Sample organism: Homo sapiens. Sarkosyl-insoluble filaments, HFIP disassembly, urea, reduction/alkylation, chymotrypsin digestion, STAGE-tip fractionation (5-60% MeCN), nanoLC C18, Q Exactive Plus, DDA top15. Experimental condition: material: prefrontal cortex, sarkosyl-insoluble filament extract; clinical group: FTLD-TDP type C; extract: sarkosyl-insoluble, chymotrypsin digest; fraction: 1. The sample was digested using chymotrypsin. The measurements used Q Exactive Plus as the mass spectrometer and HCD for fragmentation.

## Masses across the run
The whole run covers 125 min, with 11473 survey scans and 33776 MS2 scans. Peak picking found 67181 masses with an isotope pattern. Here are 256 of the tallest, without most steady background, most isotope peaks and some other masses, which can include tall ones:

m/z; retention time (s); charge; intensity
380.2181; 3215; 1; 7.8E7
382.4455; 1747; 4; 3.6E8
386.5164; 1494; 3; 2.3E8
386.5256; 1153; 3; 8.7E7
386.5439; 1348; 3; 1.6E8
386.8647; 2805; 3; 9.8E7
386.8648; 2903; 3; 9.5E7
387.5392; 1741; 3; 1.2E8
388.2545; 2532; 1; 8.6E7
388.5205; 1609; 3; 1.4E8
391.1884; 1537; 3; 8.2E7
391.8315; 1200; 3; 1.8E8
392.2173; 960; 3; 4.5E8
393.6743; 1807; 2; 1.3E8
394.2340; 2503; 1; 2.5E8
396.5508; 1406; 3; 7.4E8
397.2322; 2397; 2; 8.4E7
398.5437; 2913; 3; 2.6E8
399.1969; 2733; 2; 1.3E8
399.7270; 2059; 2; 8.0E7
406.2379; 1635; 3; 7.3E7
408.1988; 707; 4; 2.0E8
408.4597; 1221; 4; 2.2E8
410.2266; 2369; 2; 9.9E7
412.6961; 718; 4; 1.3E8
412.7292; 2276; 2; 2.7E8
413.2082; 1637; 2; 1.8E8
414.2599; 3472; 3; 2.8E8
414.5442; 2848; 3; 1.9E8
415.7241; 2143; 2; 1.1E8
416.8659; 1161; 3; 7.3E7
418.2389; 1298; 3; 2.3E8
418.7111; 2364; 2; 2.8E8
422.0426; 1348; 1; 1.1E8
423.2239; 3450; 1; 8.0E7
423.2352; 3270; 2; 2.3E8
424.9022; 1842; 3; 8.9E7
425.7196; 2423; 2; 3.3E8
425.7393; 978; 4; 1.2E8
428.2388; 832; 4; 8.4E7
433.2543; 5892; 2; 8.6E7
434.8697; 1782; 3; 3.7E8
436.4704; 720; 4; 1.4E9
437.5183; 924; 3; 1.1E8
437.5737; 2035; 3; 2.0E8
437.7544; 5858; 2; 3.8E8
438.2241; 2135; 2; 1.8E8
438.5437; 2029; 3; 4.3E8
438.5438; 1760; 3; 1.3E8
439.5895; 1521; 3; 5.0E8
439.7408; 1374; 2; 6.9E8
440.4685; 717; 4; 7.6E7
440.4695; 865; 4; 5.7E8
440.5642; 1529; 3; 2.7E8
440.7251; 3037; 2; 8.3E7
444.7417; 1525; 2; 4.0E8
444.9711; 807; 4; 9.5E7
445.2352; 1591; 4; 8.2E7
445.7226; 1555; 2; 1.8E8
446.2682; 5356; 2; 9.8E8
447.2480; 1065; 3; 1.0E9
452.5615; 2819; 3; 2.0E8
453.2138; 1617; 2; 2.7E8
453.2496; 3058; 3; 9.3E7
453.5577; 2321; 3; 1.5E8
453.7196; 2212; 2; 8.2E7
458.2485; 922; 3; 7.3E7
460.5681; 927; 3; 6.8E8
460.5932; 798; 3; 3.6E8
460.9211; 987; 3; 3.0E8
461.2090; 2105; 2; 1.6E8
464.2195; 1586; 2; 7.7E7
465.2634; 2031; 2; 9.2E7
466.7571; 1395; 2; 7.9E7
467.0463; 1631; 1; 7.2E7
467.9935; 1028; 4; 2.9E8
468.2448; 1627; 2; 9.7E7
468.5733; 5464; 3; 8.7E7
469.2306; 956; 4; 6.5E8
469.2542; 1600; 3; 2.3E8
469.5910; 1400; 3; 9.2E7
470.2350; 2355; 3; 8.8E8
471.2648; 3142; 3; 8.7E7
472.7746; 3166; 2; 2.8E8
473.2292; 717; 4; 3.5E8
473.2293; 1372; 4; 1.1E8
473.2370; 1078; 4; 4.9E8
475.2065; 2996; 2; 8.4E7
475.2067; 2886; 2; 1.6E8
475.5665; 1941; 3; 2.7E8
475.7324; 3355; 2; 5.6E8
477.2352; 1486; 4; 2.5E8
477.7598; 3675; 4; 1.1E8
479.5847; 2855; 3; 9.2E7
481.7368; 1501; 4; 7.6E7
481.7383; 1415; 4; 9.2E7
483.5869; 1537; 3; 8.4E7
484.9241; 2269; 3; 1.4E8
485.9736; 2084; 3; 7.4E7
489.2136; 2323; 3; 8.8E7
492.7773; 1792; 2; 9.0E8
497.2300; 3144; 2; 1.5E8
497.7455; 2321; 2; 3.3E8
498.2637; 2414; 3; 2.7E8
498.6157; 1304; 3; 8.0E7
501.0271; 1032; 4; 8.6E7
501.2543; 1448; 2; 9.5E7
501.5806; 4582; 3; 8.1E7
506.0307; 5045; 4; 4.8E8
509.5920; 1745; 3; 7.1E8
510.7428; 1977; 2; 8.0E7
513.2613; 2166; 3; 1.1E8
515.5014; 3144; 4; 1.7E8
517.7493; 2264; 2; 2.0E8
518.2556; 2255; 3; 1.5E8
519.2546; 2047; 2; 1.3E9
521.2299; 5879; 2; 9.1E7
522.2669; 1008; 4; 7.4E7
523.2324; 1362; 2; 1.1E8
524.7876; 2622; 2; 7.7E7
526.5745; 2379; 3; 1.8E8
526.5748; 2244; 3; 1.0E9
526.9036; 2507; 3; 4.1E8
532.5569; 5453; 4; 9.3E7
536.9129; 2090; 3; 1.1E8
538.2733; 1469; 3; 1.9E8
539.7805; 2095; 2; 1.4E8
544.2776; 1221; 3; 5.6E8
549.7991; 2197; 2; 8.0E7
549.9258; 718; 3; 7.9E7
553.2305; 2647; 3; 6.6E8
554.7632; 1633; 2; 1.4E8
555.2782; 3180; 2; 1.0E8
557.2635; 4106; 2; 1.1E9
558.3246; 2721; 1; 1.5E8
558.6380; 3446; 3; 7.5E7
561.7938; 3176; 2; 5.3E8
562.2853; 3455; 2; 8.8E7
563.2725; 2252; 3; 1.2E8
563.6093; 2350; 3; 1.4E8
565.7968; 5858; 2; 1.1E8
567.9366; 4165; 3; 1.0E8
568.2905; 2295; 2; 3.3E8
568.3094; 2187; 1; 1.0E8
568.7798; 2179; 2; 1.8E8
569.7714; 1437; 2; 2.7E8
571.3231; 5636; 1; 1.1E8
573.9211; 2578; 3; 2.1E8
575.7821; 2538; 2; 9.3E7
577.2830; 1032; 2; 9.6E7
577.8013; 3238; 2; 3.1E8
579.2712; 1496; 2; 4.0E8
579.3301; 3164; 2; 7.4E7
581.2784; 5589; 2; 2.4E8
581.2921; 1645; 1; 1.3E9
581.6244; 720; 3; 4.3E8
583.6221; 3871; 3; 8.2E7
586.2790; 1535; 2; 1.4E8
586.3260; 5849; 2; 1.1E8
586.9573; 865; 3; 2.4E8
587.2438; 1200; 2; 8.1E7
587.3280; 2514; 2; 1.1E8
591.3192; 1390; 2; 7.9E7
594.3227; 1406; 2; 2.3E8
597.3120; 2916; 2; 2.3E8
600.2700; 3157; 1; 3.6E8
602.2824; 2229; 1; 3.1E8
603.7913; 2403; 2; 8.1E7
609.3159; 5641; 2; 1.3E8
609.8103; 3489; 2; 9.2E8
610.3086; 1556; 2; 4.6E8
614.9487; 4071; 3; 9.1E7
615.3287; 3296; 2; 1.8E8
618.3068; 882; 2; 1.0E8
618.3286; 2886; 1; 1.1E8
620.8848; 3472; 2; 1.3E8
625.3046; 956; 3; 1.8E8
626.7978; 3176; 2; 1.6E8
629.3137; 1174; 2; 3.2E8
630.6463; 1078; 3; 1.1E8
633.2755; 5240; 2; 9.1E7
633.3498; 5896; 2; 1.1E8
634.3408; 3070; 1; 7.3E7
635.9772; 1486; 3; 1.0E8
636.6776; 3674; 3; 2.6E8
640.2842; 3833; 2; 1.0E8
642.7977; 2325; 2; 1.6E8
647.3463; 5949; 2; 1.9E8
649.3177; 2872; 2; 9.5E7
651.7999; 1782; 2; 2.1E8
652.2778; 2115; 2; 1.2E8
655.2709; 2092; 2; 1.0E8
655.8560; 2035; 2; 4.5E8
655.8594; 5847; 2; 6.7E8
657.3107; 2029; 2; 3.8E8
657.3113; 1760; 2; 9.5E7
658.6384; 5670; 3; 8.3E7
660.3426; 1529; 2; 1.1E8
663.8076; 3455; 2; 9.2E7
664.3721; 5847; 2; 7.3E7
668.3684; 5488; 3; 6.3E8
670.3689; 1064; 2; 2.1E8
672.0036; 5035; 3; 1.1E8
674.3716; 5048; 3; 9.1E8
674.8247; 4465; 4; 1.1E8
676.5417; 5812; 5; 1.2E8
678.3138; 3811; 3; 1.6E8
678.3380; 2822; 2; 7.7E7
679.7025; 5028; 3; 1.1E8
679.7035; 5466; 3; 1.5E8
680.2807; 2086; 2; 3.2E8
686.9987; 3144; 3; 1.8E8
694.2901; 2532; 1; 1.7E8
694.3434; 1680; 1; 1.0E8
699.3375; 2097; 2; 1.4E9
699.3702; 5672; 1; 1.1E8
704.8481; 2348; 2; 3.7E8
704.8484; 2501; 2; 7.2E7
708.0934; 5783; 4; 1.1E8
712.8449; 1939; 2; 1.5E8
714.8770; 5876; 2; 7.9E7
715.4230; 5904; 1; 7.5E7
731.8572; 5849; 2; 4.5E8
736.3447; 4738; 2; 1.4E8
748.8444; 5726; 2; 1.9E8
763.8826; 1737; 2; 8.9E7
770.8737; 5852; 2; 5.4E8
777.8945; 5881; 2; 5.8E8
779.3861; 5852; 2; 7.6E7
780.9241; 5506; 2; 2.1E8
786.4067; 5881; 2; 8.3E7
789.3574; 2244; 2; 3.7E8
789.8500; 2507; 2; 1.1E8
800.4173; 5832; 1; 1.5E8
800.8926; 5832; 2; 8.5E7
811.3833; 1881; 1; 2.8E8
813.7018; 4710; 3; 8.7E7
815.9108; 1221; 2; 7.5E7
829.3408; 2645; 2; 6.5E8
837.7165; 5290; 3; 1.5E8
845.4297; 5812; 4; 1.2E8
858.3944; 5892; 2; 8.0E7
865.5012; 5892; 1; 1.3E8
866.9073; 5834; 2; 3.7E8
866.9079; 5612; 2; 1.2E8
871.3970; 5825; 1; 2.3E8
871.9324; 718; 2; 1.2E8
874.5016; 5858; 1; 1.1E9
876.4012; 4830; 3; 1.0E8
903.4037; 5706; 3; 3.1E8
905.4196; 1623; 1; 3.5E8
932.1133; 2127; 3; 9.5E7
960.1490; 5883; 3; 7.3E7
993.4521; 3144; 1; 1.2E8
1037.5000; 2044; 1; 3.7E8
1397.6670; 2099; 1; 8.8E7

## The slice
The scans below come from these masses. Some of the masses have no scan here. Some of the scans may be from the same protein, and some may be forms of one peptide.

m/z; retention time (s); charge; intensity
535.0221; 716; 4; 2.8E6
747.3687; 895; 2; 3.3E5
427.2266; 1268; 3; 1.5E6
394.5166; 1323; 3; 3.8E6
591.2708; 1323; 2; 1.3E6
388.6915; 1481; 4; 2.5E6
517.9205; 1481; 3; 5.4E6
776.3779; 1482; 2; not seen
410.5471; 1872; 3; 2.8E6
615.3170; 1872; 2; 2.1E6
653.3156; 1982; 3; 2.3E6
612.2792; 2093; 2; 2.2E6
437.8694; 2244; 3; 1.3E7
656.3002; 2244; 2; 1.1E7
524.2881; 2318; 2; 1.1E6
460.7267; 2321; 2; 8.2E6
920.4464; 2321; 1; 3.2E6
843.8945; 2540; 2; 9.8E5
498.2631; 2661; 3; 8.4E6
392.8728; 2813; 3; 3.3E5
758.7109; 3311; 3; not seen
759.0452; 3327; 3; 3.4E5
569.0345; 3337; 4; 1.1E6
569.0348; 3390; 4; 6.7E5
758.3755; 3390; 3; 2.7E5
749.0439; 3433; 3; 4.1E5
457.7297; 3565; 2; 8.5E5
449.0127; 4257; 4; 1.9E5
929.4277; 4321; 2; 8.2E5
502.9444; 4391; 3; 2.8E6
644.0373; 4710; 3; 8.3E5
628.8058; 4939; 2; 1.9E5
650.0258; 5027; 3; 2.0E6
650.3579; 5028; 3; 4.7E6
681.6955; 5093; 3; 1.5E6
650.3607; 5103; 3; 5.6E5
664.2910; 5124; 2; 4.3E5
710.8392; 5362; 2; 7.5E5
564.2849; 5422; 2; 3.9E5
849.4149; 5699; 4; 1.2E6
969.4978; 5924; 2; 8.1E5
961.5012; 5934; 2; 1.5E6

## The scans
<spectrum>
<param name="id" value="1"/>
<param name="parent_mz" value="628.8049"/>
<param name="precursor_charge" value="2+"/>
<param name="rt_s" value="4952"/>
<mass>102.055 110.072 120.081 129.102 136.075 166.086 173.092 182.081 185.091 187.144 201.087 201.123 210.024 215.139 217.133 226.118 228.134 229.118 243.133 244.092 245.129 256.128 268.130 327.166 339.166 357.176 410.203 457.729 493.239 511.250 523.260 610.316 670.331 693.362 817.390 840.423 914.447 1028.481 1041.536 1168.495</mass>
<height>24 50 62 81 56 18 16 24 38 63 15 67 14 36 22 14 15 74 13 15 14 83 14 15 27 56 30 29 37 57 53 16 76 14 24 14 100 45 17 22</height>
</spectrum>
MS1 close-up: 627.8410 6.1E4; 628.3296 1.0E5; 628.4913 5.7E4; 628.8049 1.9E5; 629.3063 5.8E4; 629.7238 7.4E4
Leading candidate: VENPFFGQRY, probability 99%
Source protein: Protein-arginine deiminase type-2 (PADI2, Q9Y2J8)
Ion assignments: 102.055 E immonium, 120.081 F immonium, 136.075 Y immonium, 182.081 y1, 201.123 a2, 217.133 int. PF-CO, 229.118 b2, 244.092 int. EN, 245.129 int. PF, 457.729 y7++, 523.260 y4, 670.331 y5, 817.390 y6, 914.447 y7, 1028.481 y8

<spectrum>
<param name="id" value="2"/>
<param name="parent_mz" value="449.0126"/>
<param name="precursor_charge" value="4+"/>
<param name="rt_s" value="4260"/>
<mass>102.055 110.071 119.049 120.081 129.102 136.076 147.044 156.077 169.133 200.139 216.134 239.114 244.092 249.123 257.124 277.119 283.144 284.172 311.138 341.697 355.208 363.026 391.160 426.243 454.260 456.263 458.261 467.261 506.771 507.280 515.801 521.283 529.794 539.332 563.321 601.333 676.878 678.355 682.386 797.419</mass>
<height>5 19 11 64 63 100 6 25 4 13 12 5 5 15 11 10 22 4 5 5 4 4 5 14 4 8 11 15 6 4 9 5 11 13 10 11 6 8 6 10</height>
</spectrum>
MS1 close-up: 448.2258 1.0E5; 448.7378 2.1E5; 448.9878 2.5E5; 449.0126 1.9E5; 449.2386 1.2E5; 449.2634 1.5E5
Leading candidate: KDTLPKEVFPVLAAKH, probability 99%
Source protein: Programmed cell death 6-interacting protein (PDCD6IP, Q8WUM4)
Ion assignments: 102.055 E immonium, 110.071 H immonium, 120.081 F immonium, 156.077 y1, 216.134 a2, 284.172 y2, 355.208 y3, 426.243 y4, 456.263 b8++, 458.261 b4, 521.283 b9-NH3++, 529.794 b9++, 539.332 y5, 601.333 int. PKEVF

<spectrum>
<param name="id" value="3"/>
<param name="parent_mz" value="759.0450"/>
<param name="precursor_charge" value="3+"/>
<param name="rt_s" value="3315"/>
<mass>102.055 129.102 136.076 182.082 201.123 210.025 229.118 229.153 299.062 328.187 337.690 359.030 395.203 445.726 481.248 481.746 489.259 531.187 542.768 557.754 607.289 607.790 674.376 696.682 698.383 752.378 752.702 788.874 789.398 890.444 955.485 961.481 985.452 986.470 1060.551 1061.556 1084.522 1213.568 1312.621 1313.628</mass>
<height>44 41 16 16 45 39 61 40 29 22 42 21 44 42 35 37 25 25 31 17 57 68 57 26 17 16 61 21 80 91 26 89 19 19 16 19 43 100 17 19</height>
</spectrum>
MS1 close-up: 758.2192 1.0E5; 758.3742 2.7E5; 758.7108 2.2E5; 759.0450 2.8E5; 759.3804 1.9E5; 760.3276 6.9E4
Leading candidate: VEVVRDGEAEEVATN[+0.9840]GKQRW isolated at M+2, probability 90%
Source protein: Protein-arginine deiminase type-2 (PADI2, Q9Y2J8)
Ion assignments: 102.055 E immonium, 201.123 a2, 229.118 b2, 328.187 b3, 337.690 y5++, 395.203 y6++, 445.726 y7++, 481.248 y8++, 481.746 y8++ M+1, 489.259 y3, 542.768 b10++, 607.289 b11++, 607.790 b11++ M+1, 674.376 y5, 698.383 b6, 752.378 p-H2O+++, 752.702 p-NH3+++, 789.398 y6, 890.444 y7, 955.485 b9, 961.481 y8, 1060.551 y9, 1061.556 y9 M+1, 1084.522 b10, 1213.568 b11, 1312.621 b12, 1313.628 b12 M+1

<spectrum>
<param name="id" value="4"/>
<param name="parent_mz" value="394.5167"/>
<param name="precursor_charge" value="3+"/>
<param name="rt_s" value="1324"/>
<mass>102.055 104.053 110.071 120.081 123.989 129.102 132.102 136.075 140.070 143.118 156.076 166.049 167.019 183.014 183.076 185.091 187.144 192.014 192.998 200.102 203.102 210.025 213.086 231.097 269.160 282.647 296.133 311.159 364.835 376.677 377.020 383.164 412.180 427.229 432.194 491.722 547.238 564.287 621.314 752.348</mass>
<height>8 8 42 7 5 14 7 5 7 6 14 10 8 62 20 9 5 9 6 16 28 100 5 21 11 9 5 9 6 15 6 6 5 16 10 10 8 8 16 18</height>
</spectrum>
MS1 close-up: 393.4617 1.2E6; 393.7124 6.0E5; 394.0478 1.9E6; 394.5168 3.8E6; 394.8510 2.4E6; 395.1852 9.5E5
Leading candidate: AQTEMGHGTHL, probability 99%
Source protein: Peroxisomal acyl-coenzyme A oxidase 1 (ACOX1, Q15067)
Ion assignments: 102.055 E immonium, 104.053 M immonium, 110.071 H immonium, 132.102 y1, 183.076 b2-NH3, 200.102 b2, 269.160 y2, 282.647 y5++, 296.133 int. HGT, 311.159 y6++, 376.677 y7++, 412.180 b4-H2O, 427.229 y4, 432.194 y8-H2O++, 491.722 y9++, 547.238 y10-NH3++, 564.287 y5, 621.314 y6, 752.348 y7

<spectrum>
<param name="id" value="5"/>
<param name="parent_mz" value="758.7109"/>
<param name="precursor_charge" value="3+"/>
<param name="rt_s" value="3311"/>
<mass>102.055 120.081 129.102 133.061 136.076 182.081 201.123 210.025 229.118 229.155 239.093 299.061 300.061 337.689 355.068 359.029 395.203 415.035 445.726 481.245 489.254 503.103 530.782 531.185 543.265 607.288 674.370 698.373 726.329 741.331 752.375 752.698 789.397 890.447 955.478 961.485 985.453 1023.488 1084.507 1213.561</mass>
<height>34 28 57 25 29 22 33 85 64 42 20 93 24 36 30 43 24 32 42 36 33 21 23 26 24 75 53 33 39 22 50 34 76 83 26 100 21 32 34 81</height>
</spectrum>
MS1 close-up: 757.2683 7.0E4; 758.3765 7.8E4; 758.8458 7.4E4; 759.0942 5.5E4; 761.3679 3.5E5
Leading candidate: VEVVRDGEAEEVATN[+0.9840]GKQRW isolated at M+1, probability 90%
Source protein: Protein-arginine deiminase type-2 (PADI2, Q9Y2J8)
Ion assignments: 102.055 E immonium, 201.123 a2, 229.118 b2, 337.689 y5++, 395.203 y6++, 445.726 y7++, 481.245 y8++, 489.254 y3, 530.782 y9++, 607.288 b11++, 674.370 y5, 698.373 b6, 752.375 p-H2O+++, 752.698 p-NH3+++, 789.397 y6, 890.447 y7, 955.478 b9, 961.485 y8, 1213.561 b11

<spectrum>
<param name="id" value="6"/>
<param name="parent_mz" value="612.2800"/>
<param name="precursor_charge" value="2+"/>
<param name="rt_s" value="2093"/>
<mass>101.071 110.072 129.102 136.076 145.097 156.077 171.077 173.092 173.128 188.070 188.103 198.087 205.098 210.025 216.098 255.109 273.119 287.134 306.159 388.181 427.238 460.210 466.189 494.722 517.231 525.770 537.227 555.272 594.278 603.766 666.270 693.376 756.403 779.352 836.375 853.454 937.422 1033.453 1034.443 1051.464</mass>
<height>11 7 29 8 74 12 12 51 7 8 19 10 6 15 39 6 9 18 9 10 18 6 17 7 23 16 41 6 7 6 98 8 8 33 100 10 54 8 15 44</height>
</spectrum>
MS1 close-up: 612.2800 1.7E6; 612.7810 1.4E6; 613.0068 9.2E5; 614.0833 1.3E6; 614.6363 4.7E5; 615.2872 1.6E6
Leading candidate: TANTGIEAC[+57.0215]RM, probability 99%
Source protein: Peroxisomal acyl-coenzyme A oxidase 1 (ACOX1, Q15067)
Ion assignments: 145.097 a2, 173.092 b2, 188.103 int. NT-CO, 198.087 int. NT-H2O, 216.098 int. NT, 255.109 int. NTG-H2O, 273.119 int. NTG, 287.134 b3, 306.159 y2, 388.181 b4, 460.210 y8-H2O++, 466.189 y3, 517.231 y9-H2O++, 537.227 y4, 603.766 p-NH3++, 666.270 y5, 779.352 y6, 836.375 y7, 937.422 y8, 1033.453 y9-H2O, 1034.443 y9-NH3, 1051.464 y9

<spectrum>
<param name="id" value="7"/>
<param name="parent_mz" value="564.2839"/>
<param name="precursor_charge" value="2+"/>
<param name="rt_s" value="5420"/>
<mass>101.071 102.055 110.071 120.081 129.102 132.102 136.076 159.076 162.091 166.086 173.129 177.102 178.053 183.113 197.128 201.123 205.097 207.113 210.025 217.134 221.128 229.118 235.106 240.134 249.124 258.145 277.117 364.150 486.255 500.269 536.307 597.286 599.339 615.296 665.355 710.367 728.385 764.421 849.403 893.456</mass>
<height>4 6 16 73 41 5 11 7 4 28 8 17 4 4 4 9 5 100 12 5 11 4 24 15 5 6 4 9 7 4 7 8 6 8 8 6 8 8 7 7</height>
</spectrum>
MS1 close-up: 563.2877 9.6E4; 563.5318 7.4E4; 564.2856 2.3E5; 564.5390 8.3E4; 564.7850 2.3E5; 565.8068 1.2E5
Leading candidate: SFEVEKELF, probability 99%
Source protein: Threonine--tRNA ligase 1, cytoplasmic (TARS1, P26639)
Ion assignments: 102.055 E immonium, 120.081 F immonium, 166.086 y1, 201.123 int. EV-CO, 207.113 a2, 229.118 int. EV, 235.106 b2, 240.134 int. EK-H2O, 249.124 int. FE-CO, 258.145 int. EK, 277.117 int. FE, 364.150 b3, 486.255 int. EVEK, 500.269 int. EKEL, 536.307 y4, 665.355 y5, 764.421 y6, 849.403 b7, 893.456 y7

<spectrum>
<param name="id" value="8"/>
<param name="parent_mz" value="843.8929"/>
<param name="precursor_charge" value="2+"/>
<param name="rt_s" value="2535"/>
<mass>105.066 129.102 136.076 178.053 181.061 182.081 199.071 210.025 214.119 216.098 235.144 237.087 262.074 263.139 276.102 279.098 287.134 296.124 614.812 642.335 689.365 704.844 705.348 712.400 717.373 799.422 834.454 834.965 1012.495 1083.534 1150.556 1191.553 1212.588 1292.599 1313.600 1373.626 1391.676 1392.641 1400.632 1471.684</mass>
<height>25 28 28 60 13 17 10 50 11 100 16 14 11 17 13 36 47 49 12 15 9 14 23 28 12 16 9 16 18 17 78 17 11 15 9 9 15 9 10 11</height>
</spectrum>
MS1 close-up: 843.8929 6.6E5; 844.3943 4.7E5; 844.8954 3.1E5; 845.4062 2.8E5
Leading candidate: SQASTEASSDKVTVNY, probability 99%
Source protein: Protein-arginine deiminase type-2 (PADI2, Q9Y2J8)
Ion assignments: 136.076 Y immonium, 182.081 y1, 199.071 b2-NH3, 214.119 int. VN, 216.098 b2, 279.098 y2-NH3, 287.134 b3, 296.124 y2, 1012.495 y9, 1083.534 y10, 1191.553 b12, 1212.588 y11, 1292.599 b13, 1391.676 b14, 1471.684 y14

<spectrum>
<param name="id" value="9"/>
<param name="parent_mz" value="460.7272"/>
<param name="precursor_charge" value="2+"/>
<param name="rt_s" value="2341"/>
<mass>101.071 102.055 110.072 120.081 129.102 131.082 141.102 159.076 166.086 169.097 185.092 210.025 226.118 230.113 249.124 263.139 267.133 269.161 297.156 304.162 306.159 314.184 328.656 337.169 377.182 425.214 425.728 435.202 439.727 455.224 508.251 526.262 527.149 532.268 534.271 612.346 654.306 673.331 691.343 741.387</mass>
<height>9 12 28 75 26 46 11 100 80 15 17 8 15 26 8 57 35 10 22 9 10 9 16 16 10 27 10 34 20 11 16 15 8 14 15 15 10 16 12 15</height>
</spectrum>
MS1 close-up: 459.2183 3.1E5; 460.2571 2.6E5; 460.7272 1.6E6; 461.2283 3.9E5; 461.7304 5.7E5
Leading candidate: SAAPAGAQTF, probability 98%
Source protein: Protein-arginine deiminase type-2 (PADI2, Q9Y2J8)
Ion assignments: 101.071 Q immonium, 120.081 F immonium, 131.082 a2, 141.102 int. AP-CO, 159.076 b2, 166.086 y1, 169.097 int. AP, 226.118 int. PAG, 230.113 b3, 249.124 y2-H2O, 267.133 y2, 297.156 int. APAG, 377.182 y3-H2O, 425.214 int. PAGAQ, 455.224 b6, 508.251 b7-H2O, 526.262 b7, 673.331 y7-H2O, 691.343 y7

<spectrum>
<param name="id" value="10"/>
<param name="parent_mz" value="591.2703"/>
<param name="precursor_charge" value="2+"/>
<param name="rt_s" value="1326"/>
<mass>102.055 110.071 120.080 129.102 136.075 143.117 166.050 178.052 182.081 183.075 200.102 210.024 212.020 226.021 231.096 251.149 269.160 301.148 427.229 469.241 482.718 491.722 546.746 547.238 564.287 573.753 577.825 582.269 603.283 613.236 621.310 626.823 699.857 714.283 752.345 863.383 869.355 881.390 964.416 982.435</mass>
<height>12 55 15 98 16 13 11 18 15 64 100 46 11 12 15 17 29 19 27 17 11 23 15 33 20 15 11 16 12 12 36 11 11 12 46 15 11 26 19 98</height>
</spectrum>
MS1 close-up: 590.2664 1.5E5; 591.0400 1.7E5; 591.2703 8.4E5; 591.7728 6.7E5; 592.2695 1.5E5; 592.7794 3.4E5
The same neutral mass as scan 4, at another charge and at about the same time. The peaks in common include scan 4's b2, y2, y4, y5, y6, y7 and y9++.
Leading candidate: AQTEMGHGTHL, probability 99%
Source protein: Peroxisomal acyl-coenzyme A oxidase 1 (ACOX1, Q15067)
Ion assignments: 102.055 E immonium, 110.071 H immonium, 183.075 b2-NH3, 200.102 b2, 231.096 int. TE, 251.149 y2-H2O, 269.160 y2, 301.148 b3, 427.229 y4, 482.718 y9-H2O++, 491.722 y9++, 546.746 y10-H2O++, 547.238 y10-NH3++, 564.287 y5, 582.269 p-H2O++, 621.310 y6, 752.345 y7, 863.383 y8-H2O, 881.390 y8, 982.435 y9

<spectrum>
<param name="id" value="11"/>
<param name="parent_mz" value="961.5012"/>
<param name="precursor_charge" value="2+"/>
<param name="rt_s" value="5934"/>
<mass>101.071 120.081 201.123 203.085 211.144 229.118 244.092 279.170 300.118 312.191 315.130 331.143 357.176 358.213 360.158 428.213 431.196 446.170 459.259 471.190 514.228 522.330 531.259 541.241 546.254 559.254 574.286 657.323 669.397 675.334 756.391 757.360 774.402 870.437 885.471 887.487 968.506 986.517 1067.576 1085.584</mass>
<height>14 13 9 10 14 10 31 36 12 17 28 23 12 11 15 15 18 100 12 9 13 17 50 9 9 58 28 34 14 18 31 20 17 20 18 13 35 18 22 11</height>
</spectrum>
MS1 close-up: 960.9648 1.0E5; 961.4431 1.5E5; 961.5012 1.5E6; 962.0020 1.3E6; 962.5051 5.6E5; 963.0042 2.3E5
Leading candidate: MAQDIPLTPIFTDTVIF, probability 90%
Source protein: Protein-arginine deiminase type-2 (PADI2, Q9Y2J8)
Ion assignments: 101.071 Q immonium, 120.081 F immonium, 203.085 b2, 279.170 y2, 312.191 int. PLT, 315.130 int. AQD, 331.143 b3, 357.176 int. QDI, 358.213 int. PIF, 428.213 int. AQDI, 446.170 b4, 459.259 int. TPIF, 522.330 int. PLTPI, 531.259 a5, 541.241 b5-H2O, 559.254 b5, 574.286 int. PIFTD, 669.397 int. PLTPIF, 675.334 int. PIFTDT, 870.437 b8

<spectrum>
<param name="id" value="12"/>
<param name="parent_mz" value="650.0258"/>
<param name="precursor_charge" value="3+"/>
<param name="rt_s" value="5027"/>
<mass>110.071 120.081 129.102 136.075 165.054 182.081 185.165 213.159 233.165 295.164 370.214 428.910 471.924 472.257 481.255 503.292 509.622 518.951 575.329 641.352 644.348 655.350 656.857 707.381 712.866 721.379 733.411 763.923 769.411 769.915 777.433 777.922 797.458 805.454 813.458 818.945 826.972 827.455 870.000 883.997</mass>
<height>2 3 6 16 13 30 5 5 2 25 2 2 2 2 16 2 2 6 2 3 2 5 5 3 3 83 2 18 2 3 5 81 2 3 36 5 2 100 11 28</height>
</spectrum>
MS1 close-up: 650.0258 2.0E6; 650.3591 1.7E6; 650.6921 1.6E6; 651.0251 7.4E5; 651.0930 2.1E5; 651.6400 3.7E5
Leading candidate: RTKGPDRLPAGYEIVLY, probability 90%
Source protein: Protein-arginine deiminase type-2 (PADI2, Q9Y2J8)
Ion assignments: 136.075 Y immonium, 182.081 y1, 185.165 int. IV-CO, 213.159 int. IV, 295.164 y2, 575.329 b11++, 644.348 p-NH3+++, 655.350 b6, 656.857 b12++, 712.866 b13-NH3++, 721.379 b13++, 769.411 b14-NH3++, 769.915 b14-NH3++ M+1, 777.922 b14++, 818.945 b15-NH3++, 827.455 b15++, 883.997 b16++

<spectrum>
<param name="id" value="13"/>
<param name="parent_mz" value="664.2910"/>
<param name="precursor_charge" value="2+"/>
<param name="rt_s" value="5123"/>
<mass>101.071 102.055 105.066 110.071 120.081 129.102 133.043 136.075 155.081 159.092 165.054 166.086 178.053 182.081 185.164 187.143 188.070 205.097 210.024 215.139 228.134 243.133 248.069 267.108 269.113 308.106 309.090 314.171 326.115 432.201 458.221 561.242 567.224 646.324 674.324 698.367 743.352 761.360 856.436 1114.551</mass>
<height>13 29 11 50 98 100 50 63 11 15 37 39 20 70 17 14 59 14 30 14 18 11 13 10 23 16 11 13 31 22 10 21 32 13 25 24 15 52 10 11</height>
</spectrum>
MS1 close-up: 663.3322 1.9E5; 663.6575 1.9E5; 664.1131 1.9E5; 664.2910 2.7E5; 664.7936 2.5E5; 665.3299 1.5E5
Leading candidate: FFHELSPGSC[+57.0215]F, probability 99%
Source protein: Threonine--tRNA ligase 1, cytoplasmic (TARS1, P26639) (or a close relative)
Ion assignments: 102.055 E immonium, 110.071 H immonium, 120.081 F immonium, 133.043 C(cam) immonium, 166.086 y1, 308.106 y2-H2O, 326.115 y2, 432.201 b3, 458.221 b8++, 561.242 b4, 567.224 y5, 674.324 b5, 743.352 b6-H2O, 761.360 b6

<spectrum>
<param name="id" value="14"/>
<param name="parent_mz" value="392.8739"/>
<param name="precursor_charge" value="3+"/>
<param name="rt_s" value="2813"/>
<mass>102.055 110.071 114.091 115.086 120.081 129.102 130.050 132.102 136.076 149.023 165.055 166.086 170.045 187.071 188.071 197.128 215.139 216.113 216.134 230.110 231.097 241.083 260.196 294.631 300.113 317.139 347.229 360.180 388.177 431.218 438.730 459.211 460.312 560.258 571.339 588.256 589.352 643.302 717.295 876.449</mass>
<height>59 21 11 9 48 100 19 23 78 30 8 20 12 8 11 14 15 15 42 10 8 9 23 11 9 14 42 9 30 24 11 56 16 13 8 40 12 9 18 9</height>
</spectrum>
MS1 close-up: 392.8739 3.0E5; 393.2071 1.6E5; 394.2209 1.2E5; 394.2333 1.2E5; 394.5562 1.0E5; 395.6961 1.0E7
Leading candidate: C[+57.0215]RAAEELSKL, probability 99%
Source protein: Programmed cell death 6-interacting protein (PDCD6IP, Q8WUM4)
Ion assignments: 102.055 E immonium, 114.091 y1-H2O, 132.102 y1, 230.110 b4++, 260.196 y2, 294.631 b5++, 300.113 b2-NH3, 317.139 b2, 347.229 y3, 360.180 a3, 388.177 b3, 431.218 a4, 459.211 b4, 460.312 y4, 560.258 a5, 571.339 y5-H2O, 588.256 b5, 589.352 y5, 717.295 b6

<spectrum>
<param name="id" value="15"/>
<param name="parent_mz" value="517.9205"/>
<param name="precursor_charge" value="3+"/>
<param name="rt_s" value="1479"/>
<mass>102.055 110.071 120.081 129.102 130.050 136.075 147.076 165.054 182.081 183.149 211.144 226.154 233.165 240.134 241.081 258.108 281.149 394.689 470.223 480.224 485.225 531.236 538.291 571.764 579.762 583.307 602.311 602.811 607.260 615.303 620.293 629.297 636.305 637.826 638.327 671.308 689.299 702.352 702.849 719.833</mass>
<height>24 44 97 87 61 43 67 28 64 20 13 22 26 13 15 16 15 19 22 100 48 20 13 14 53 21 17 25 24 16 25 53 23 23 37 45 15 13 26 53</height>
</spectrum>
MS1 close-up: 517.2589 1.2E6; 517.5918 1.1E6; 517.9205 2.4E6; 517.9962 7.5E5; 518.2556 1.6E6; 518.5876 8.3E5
Leading candidate: LPKEDC[+57.0215]RDEKVY, probability 99%
Source protein: Protein-arginine deiminase type-2 (PADI2, Q9Y2J8)
Ion assignments: 102.055 E immonium, 136.075 Y immonium, 182.081 y1, 183.149 a2, 211.144 b2, 281.149 y2, 470.223 int. PKED, 480.224 y11+++, 485.225 y7++, 538.291 y4, 583.307 b5, 607.260 y9++, 636.305 b10++, 671.308 y10++, 719.833 y11++

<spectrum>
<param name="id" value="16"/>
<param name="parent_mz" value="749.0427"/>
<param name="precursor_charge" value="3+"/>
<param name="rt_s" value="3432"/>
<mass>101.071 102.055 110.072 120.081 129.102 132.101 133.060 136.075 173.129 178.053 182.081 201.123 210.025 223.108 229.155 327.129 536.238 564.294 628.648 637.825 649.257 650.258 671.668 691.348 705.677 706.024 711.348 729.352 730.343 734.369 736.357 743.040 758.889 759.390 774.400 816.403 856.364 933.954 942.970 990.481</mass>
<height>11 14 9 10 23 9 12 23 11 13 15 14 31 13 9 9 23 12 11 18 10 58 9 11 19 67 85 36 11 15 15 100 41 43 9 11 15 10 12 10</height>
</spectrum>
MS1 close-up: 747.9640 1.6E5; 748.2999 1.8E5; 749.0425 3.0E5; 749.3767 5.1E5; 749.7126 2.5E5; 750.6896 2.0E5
Leading candidate: ESQLRDLERQSEQQRETL, probability 90%
Source protein: Prefoldin subunit 6 (PFDN6, O15212)
Ion assignments: 101.071 Q immonium, 102.055 a1, 132.101 y1, 327.129 b3-H2O, 564.294 b9++, 637.825 y10++, 706.024 y17+++, 711.348 b6-H2O, 729.352 b6, 736.357 b12++, 743.040 p-H2O+++, 758.889 y12++, 759.390 y12++ M+1, 774.400 y6, 816.403 y13++, 933.954 b15-NH3++, 990.481 y8

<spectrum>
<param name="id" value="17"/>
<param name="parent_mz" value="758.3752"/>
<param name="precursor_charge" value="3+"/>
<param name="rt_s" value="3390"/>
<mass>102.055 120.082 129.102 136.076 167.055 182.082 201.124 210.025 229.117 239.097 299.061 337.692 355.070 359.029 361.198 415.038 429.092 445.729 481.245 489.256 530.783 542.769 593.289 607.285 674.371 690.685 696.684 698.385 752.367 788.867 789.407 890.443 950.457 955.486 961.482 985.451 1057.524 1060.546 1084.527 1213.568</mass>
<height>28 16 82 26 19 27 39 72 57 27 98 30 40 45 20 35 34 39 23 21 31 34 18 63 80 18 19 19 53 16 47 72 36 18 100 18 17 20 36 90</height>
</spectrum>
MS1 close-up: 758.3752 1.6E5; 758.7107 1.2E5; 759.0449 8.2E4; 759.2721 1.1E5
Leading candidate: VEVVRDGEAEEVATN[+0.9840]GKQRW, probability 99%
Source protein: Protein-arginine deiminase type-2 (PADI2, Q9Y2J8)
Ion assignments: 102.055 E immonium, 201.124 a2, 229.117 b2, 337.692 y5++, 361.198 y2, 445.729 y7++, 481.245 y8++, 489.256 y3, 530.783 y9++, 542.769 b10++, 607.285 b11++, 674.371 y5, 698.385 b6, 752.367 p-H2O+++, 789.407 y6, 890.443 y7, 955.486 b9, 961.482 y8, 1060.546 y9, 1084.527 b10, 1213.568 b11

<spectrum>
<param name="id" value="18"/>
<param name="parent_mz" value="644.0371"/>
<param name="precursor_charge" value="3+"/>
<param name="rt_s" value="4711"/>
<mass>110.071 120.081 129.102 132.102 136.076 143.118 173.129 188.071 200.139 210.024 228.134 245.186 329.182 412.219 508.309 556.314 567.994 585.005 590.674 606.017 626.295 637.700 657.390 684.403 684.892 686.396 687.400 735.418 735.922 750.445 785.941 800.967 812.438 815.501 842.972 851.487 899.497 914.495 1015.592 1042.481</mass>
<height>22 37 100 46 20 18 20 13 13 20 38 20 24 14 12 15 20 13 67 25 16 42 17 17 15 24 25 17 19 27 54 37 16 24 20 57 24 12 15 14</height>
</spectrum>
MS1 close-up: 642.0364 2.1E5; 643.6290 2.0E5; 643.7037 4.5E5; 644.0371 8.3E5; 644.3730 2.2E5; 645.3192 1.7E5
Leading candidate: GGLTTKVQESLKKQEGLL isolated at M+1, probability 99%
Source protein: Programmed cell death 6-interacting protein (PDCD6IP, Q8WUM4)
Ion assignments: 132.102 y1, 200.139 a3, 228.134 b3, 245.186 y2, 329.182 b4, 412.219 b5-H2O, 508.309 y9++, 567.994 y15+++, 637.700 p-H2O+++, 657.390 b7, 686.396 y12++, 687.400 y6, 750.445 y13++, 800.967 y14++, 815.501 y7, 842.972 b16++, 851.487 y15++, 914.495 b9

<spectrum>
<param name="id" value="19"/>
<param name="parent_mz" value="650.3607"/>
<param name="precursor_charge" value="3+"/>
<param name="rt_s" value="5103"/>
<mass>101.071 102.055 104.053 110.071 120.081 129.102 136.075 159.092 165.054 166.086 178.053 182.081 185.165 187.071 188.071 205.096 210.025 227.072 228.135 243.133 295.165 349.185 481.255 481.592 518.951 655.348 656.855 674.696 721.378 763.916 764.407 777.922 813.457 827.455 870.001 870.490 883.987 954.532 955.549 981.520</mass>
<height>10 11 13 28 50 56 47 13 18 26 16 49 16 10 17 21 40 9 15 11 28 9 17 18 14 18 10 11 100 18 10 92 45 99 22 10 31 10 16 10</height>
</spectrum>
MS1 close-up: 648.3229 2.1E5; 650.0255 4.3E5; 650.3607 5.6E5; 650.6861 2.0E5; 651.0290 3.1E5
Leading candidate: RTKGPDRLPAGYEIVLY isolated at M+1, probability 90%
Source protein: Protein-arginine deiminase type-2 (PADI2, Q9Y2J8)
Ion assignments: 102.055 E immonium, 136.075 Y immonium, 182.081 y1, 243.133 int. EI, 295.165 y2, 655.348 b6, 656.855 b12++, 721.378 b13++, 777.922 b14++, 827.455 b15++, 883.987 b16++

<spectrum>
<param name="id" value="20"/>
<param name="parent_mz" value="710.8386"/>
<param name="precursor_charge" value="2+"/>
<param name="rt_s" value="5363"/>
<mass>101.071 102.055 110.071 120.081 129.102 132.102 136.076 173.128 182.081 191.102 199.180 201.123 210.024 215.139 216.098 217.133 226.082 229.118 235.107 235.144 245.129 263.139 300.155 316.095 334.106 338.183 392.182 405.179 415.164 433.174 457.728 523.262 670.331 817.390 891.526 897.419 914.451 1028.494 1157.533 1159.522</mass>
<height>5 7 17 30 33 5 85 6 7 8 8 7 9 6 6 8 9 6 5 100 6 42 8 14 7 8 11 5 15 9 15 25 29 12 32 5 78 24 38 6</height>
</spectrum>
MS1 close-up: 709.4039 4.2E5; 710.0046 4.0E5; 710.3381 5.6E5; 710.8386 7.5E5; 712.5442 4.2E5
Leading candidate: YVENPFFGQRY isolated at M+1, probability 99%
Source protein: Protein-arginine deiminase type-2 (PADI2, Q9Y2J8)
Ion assignments: 101.071 Q immonium, 102.055 E immonium, 120.081 F immonium, 136.076 Y immonium, 182.081 y1, 201.123 int. VE-CO, 229.118 int. VE, 235.144 a2, 245.129 b2-H2O, 263.139 b2, 338.183 y2, 392.182 b3, 457.728 y7++, 523.262 y4, 670.331 y5, 817.390 y6, 897.419 b7, 914.451 y7, 1028.494 y8, 1157.533 y9

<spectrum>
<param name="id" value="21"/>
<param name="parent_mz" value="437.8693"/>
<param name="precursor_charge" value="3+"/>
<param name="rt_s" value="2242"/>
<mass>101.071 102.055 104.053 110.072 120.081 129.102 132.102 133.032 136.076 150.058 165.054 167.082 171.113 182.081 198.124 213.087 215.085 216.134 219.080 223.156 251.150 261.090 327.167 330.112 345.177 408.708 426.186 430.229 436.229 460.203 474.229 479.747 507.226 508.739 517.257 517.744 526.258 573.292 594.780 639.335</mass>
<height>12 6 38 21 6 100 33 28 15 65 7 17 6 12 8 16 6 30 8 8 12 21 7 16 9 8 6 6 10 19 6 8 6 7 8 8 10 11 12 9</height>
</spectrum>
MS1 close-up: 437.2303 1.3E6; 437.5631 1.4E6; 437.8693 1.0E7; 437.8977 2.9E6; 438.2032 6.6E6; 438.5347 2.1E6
Leading candidate: SKEDLKDMSQM, probability 99%
Source protein: Protein-arginine deiminase type-2 (PADI2, Q9Y2J8)
Ion assignments: 101.071 Q immonium, 102.055 E immonium, 104.053 M immonium, 150.058 y1, 198.124 b2-H2O, 216.134 b2, 261.090 y2-NH3, 327.167 b3-H2O, 345.177 b3, 408.708 b7++, 460.203 b4, 474.229 b8++, 508.739 b9-H2O++, 517.744 b9++, 573.292 b5

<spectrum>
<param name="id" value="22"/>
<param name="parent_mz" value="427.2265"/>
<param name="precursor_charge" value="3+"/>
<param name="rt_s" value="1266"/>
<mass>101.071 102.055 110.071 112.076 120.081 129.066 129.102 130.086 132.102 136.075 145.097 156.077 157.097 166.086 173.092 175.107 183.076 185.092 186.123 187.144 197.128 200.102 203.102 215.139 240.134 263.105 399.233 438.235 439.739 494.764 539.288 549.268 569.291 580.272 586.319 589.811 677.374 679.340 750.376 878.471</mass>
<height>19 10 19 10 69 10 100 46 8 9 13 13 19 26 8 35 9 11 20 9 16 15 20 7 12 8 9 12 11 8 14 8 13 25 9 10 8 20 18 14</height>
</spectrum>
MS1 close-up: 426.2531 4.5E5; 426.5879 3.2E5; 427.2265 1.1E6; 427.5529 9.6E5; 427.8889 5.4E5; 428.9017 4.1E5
Leading candidate: TTAQKAVGKDNF, probability 99%
Source protein: Dihydropyrimidinase-related protein 4 (DPYSL4, O14531)
Ion assignments: 101.071 Q immonium, 120.081 F immonium, 129.102 int. VG-CO, 145.097 int. TA-CO, 157.097 int. VG, 166.086 y1, 173.092 int. TA, 175.107 a2, 185.092 b2-H2O, 186.123 int. GK, 200.102 int. AQ, 203.102 b2, 263.105 y2-NH3, 399.233 int. AQKA, 439.739 y8++, 494.764 y9-H2O++, 539.288 y10++, 580.272 y5, 589.811 y11++, 679.340 y6, 750.376 y7, 878.471 y8

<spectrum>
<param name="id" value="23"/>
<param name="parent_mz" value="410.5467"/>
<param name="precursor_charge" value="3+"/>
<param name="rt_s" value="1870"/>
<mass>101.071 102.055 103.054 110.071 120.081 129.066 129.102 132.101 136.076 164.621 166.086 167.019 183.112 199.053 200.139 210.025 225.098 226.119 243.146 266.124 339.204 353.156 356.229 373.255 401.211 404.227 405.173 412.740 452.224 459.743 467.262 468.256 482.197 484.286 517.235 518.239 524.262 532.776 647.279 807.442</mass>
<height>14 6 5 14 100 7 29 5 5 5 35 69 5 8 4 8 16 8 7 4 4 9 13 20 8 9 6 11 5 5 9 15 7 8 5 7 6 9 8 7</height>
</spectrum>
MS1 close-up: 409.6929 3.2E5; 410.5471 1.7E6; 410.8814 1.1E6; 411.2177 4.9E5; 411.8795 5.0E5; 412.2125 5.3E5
Leading candidate: KNIQVSHQEF, probability 99%
Source protein: Programmed cell death 6-interacting protein (PDCD6IP, Q8WUM4)
Ion assignments: 101.071 Q immonium, 102.055 E immonium, 110.071 H immonium, 120.081 F immonium, 166.086 y1, 225.098 int. SH, 226.119 b2-NH3, 243.146 b2, 266.124 int. HQ, 339.204 b3-NH3, 353.156 int. SHQ, 356.229 b3, 404.227 b7++, 405.173 y3-H2O, 452.224 int. QVSH, 459.743 b8-NH3++, 467.262 b4-NH3, 468.256 b8++, 482.197 int. SHQE, 484.286 b4, 524.262 b9-NH3++, 532.776 b9++, 647.279 y5, 807.442 b7

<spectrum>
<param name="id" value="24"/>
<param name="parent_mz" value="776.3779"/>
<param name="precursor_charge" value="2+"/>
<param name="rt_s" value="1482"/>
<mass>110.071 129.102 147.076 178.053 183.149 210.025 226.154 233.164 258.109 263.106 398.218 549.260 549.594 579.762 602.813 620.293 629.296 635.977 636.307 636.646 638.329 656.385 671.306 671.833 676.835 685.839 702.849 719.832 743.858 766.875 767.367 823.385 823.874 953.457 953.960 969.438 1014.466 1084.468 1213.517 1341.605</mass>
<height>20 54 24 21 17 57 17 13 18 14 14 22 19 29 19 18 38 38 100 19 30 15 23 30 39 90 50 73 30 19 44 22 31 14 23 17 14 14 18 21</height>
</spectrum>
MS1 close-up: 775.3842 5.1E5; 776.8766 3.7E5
The same neutral mass as scan 15, at another charge and at about the same time. Recurring here: that scan's b10++, y10++ and y11++.
Leading candidate: LPKEDC[+57.0215]RDEKVY, probability 99%
Source protein: Protein-arginine deiminase type-2 (PADI2, Q9Y2J8)
Ion assignments: 183.149 a2, 636.307 b10++, 671.306 y10++, 676.835 b11-H2O++, 685.839 b11++, 719.832 y11++, 767.367 p-H2O++, 969.438 y7, 1014.466 b8, 1084.468 y8, 1213.517 y9, 1341.605 y10

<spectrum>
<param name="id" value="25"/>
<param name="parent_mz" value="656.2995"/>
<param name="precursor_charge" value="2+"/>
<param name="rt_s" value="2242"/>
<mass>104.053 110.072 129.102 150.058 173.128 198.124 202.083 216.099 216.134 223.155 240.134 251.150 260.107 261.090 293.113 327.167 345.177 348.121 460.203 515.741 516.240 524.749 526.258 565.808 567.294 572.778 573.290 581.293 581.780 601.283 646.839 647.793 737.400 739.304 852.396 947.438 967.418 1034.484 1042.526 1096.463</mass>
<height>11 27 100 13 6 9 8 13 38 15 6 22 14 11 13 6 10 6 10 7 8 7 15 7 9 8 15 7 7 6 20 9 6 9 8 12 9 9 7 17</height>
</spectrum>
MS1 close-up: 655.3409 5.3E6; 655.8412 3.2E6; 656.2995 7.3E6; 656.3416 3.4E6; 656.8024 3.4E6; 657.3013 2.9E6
The same neutral mass as scan 21, in a different charge state and at about the same time. The peaks in common include scan 21's b2, b3, b4, b5 and y1.
Leading candidate: SKEDLKDMSQM, probability 99%
Source protein: Protein-arginine deiminase type-2 (PADI2, Q9Y2J8)
Ion assignments: 104.053 M immonium, 150.058 y1, 198.124 b2-H2O, 216.099 int. SQ, 216.134 b2, 260.107 y2-H2O, 261.090 y2-NH3, 327.167 b3-H2O, 345.177 b3, 348.121 y3-NH3, 460.203 b4, 573.290 b5, 581.780 b10++, 647.793 p-NH3++, 739.304 y6, 852.396 y7, 967.418 y8, 1034.484 b9, 1096.463 y9

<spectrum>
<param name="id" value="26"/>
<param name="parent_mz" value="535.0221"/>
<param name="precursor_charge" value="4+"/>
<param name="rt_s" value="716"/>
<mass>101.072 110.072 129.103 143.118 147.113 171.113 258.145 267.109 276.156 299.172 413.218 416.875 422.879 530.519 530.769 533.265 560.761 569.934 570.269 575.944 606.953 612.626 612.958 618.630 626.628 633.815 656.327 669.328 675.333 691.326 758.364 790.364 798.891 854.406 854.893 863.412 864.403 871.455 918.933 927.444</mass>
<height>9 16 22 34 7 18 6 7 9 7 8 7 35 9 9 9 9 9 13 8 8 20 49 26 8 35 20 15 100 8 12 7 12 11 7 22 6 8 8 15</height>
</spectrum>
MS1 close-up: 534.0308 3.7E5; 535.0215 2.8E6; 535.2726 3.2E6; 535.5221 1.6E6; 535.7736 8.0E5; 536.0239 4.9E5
Leading candidate: LGIQESKDSRSKEEHHEK, probability 99%
Source protein: Small ribosomal subunit protein bS1m (MRPS28, Q9Y2Q9)
Ion assignments: 101.072 Q immonium, 110.072 H immonium, 129.103 y1-H2O, 143.118 a2, 147.113 y1, 171.113 b2, 258.145 y2-H2O, 267.109 int. EH, 276.156 y2, 299.172 int. GIQ, 413.218 y3, 422.879 y10+++, 530.519 p-H2O++++, 530.769 p-NH3++++, 575.944 y14+++, 618.630 y15+++, 633.815 y10++, 656.327 y16+++, 675.333 y17+++, 691.326 y11++, 798.891 y13++, 854.893 y14-NH3++, 863.412 y14++, 871.455 b8, 918.933 y15-NH3++, 927.444 y15++

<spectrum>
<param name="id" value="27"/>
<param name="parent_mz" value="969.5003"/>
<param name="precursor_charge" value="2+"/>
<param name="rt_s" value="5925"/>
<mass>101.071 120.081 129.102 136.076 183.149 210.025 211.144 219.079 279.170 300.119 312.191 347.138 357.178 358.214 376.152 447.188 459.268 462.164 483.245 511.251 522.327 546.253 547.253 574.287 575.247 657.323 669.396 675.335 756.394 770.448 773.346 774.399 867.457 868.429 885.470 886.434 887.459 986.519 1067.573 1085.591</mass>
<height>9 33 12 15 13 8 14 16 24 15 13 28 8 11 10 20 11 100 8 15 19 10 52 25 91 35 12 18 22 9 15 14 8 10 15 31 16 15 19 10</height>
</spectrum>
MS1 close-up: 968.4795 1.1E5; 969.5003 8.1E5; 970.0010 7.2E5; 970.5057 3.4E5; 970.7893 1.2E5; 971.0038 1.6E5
Relative to scan 11, this peptide measures about 16.00 Da heavier. Shared peaks include scan 11's y2. Moved by the same mass: scan 11's b2 to 219.079, b3 to 347.138, b4 to 462.164, b5 to 575.247, b8 to 886.434.
Leading candidate: M[+15.9949]AQDIPLTPIFTDTVIF, probability 90%
Source protein: Protein-arginine deiminase type-2 (PADI2, Q9Y2J8)
Ion assignments: 101.071 Q immonium, 120.081 F immonium, 183.149 int. IP-CO, 211.144 int. IP, 219.079 b2, 279.170 y2, 312.191 int. PLT, 347.138 b3, 357.178 int. QDI, 358.214 int. PIF, 462.164 b4, 511.251 b5-CH4SO, 522.327 int. PLTPI, 547.253 a5, 574.287 int. PIFTD, 575.247 b5, 669.396 int. PLTPIF, 675.335 int. PIFTDT, 868.429 b8-H2O, 886.434 b8

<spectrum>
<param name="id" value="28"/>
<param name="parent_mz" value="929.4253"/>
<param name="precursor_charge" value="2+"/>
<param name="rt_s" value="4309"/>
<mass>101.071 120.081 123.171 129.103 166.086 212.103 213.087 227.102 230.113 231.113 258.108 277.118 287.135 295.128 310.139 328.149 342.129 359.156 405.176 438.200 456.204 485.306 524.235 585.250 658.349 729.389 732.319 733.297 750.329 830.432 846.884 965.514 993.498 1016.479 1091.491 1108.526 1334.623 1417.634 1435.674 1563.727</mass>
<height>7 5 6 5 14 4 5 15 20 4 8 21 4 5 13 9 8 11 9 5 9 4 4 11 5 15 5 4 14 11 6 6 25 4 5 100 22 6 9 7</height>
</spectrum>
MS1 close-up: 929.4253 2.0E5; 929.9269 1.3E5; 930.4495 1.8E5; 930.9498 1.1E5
Leading candidate: RGLETTATYDPETQEF, probability 99%
Source protein: Peroxisomal acyl-coenzyme A oxidase 1 (ACOX1, Q15067)
Ion assignments: 101.071 Q immonium, 120.081 F immonium, 166.086 y1, 212.103 int. TQ-H2O, 213.087 int. DP, 227.102 int. PE, 230.113 int. TQ, 258.108 int. QE, 277.118 y2-H2O, 295.128 y2, 310.139 int. PET-H2O, 328.149 int. PET, 342.129 int. DPE, 359.156 int. ETQ, 405.176 y3-H2O, 524.235 y4, 585.250 int. PETQE, 658.349 b6, 729.389 b7, 732.319 y6-H2O, 733.297 y6-NH3, 750.329 y6, 830.432 b8, 846.884 b15++, 993.498 b9, 1091.491 b10-NH3, 1108.526 b10, 1334.623 b12, 1435.674 b13, 1563.727 b14

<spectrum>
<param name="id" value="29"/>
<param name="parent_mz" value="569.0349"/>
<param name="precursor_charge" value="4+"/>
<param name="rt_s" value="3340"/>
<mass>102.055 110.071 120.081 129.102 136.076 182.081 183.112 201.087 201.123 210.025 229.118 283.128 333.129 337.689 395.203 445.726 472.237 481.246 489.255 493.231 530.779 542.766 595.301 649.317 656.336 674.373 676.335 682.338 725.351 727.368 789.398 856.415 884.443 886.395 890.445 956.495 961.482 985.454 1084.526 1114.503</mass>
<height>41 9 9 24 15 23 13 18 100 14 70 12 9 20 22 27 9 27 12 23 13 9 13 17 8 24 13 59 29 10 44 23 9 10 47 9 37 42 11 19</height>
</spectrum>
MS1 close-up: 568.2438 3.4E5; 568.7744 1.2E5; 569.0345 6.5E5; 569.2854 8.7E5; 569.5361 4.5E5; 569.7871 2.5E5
Same neutral mass as scan 17, at another charge. Shared peaks include scan 17's y5, y5++, y6, y7, y7++, y8, y8++ and y9++.
Leading candidate: VEVVRDGEAEEVATN[+0.9840]GKQRW, probability 99%
Source protein: Protein-arginine deiminase type-2 (PADI2, Q9Y2J8)
Ion assignments: 102.055 E immonium, 201.087 int. EA, 201.123 a2, 229.118 b2, 337.689 y5++, 395.203 y6++, 445.726 y7++, 481.246 y8++, 489.255 y3, 530.779 y9++, 542.766 b10++, 595.301 y10++, 649.317 y17+++, 674.373 y5, 682.338 y18+++, 725.351 y19+++, 789.398 y6, 884.443 b8, 890.445 y7, 961.482 y8, 1084.526 b10

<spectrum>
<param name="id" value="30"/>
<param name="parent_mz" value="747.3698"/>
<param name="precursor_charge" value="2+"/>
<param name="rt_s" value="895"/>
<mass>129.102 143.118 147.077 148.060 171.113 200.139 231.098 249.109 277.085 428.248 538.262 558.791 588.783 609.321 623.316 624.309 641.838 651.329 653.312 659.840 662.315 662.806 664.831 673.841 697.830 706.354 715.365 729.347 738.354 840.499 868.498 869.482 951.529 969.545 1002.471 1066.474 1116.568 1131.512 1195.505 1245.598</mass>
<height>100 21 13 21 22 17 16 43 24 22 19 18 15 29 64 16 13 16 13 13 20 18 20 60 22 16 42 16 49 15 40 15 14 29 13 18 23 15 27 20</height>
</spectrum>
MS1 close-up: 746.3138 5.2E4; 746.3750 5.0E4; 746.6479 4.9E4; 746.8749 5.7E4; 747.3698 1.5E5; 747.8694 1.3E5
Leading candidate: VAKEARNVTM[+15.9949]ETE, probability 99%
Source protein: Signal recognition particle 9 kDa protein (SRP9, P49458)
Ion assignments: 143.118 a2, 148.060 y1, 171.113 b2, 200.139 int. AK, 231.098 y2-H2O, 249.109 y2, 277.085 int. M[+15.9949]E, 428.248 b4, 558.791 b10++, 623.316 b11++, 653.312 y11-H2O++, 662.315 y11++, 664.831 b12-H2O++, 673.841 b12++, 697.830 y12++, 715.365 p-CH4SO++, 738.354 p-H2O++, 840.499 a8, 868.498 b8, 951.529 b9-H2O, 969.545 b9, 1066.474 y9, 1116.568 b10, 1195.505 y10

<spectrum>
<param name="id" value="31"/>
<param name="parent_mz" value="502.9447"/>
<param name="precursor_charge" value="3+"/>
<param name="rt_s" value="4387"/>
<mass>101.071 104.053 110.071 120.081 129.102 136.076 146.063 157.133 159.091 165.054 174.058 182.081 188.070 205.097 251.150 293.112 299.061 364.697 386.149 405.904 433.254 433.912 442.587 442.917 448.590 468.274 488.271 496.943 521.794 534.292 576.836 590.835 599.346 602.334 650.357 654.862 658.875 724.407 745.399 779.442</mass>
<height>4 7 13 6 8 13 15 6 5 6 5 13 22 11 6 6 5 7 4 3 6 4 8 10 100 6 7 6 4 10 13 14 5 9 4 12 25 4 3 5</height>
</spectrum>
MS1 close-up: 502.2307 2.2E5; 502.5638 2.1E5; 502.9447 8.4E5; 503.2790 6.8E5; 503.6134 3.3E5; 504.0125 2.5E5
Leading candidate: [+42.0106]-MLRERTVRLQY, probability 99%
Source protein: Protein-arginine deiminase type-2 (PADI2, Q9Y2J8)
Ion assignments: 101.071 Q immonium, 104.053 M immonium, 136.076 Y immonium, 146.063 a1, 174.058 b1, 182.081 y1, 293.112 y2-NH3, 364.697 b5++, 468.274 y7++, 496.943 p-H2O+++, 534.292 b8-NH3++, 590.835 b9-NH3++, 599.346 b9++, 602.334 y9-NH3++, 654.862 b10-NH3++, 658.875 y10-NH3++, 779.442 y6

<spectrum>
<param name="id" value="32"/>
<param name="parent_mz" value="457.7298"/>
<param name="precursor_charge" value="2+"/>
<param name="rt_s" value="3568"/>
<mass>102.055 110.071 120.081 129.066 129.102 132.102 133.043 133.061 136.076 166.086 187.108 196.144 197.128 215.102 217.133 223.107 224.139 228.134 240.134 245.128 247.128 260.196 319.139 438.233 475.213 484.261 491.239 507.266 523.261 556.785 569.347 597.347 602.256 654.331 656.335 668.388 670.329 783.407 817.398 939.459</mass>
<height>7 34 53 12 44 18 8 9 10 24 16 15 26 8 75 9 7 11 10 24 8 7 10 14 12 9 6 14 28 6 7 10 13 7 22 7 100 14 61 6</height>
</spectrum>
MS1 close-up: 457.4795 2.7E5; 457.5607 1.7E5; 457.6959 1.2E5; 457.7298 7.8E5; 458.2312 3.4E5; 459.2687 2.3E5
Compared with scan 1, this peptide measures about 342.15 Da lighter. The peaks in common include that scan's y4, y5 and y6.
Leading candidate: PFFGQRY, probability 95%
Source protein: Protein-arginine deiminase type-2 (PADI2, Q9Y2J8)
Ion assignments: 120.081 F immonium, 136.076 Y immonium, 217.133 a2, 245.128 b2, 523.261 y4, 670.329 y5, 817.398 y6

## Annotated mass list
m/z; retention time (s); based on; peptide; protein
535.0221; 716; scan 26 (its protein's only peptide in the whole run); LGIQESKDSRSKEEHHEK; MRPS28 (rests on one peptide)
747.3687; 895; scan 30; VAKEARNVTM[+15.9949]ETE; SRP9
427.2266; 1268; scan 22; TTAQKAVGKDNF; DPYSL4
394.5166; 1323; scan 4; AQTEMGHGTHL; ACOX1
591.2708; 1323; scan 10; AQTEMGHGTHL; ACOX1
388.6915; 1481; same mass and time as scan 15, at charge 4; LPKEDC[+57.0215]RDEKVY; PADI2
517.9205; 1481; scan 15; LPKEDC[+57.0215]RDEKVY; PADI2
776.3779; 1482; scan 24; LPKEDC[+57.0215]RDEKVY; PADI2
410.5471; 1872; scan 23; KNIQVSHQEF; PDCD6IP
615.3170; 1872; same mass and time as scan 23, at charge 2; KNIQVSHQEF; PDCD6IP
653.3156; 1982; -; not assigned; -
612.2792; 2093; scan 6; TANTGIEAC[+57.0215]RM; ACOX1
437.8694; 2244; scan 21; SKEDLKDMSQM; PADI2
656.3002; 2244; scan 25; SKEDLKDMSQM; PADI2
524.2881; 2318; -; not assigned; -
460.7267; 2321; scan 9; SAAPAGAQTF; PADI2
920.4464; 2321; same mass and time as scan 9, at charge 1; SAAPAGAQTF; PADI2
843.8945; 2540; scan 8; SQASTEASSDKVTVNY; PADI2
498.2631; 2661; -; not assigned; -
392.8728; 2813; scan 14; C[+57.0215]RAAEELSKL; PDCD6IP
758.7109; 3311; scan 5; VEVVRDGEAEEVATN[+0.9840]GKQRW isolated at M+1; PADI2
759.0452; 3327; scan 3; VEVVRDGEAEEVATN[+0.9840]GKQRW isolated at M+2; PADI2
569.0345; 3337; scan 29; VEVVRDGEAEEVATN[+0.9840]GKQRW; PADI2
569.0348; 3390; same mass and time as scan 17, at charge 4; VEVVRDGEAEEVATN[+0.9840]GKQRW; PADI2
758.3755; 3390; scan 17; VEVVRDGEAEEVATN[+0.9840]GKQRW; PADI2
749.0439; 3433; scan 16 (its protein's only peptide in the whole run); ESQLRDLERQSEQQRETL; PFDN6 (rests on one peptide)
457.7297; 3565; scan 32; PFFGQRY; PADI2
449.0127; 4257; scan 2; KDTLPKEVFPVLAAKH; PDCD6IP
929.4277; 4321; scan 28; RGLETTATYDPETQEF; ACOX1
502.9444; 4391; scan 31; [+42.0106]-MLRERTVRLQY; PADI2
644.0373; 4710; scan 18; GGLTTKVQESLKKQEGLL isolated at M+1; PDCD6IP
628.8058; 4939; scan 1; VENPFFGQRY; PADI2
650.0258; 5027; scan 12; RTKGPDRLPAGYEIVLY; PADI2
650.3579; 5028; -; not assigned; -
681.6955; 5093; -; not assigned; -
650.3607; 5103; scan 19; RTKGPDRLPAGYEIVLY isolated at M+1; PADI2
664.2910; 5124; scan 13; FFHELSPGSC[+57.0215]F; TARS1 (or a close relative)
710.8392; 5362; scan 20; YVENPFFGQRY isolated at M+1; PADI2
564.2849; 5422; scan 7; SFEVEKELF; TARS1
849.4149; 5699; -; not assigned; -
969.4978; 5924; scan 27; M[+15.9949]AQDIPLTPIFTDTVIF; PADI2
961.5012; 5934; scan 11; MAQDIPLTPIFTDTVIF; PADI2

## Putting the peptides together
- Scans 1, 3, 5, 8, 9, 11, 12, 15, 17, 19, 20, 21, 24, 25, 27, 29, 31 and 32: 11 peptides of Protein-arginine deiminase type-2 (PADI2, Q9Y2J8). These scans cover residues 1-11, 31-40, 50-69, 82-97, 162-184, 187-203, 216-226 and 276-292 of its 665 residues.
- Scans 2, 14, 18 and 23: 4 peptides of Programmed cell death 6-interacting protein (PDCD6IP, Q8WUM4). These scans cover residues 40-49, 234-249 and 609-636 of its 868 residues.
- Scans 4, 6, 10 and 28: 3 peptides of Peroxisomal acyl-coenzyme A oxidase 1 (ACOX1, Q15067). These scans cover residues 137-163 and 384-394 of its 660 residues.
- Scans 7 and 13: 2 peptides of Threonine--tRNA ligase 1, cytoplasmic (TARS1, P26639). These scans cover residues 334-344 and 398-406 of its 723 residues. 1 of the peptides could also come from a close relative.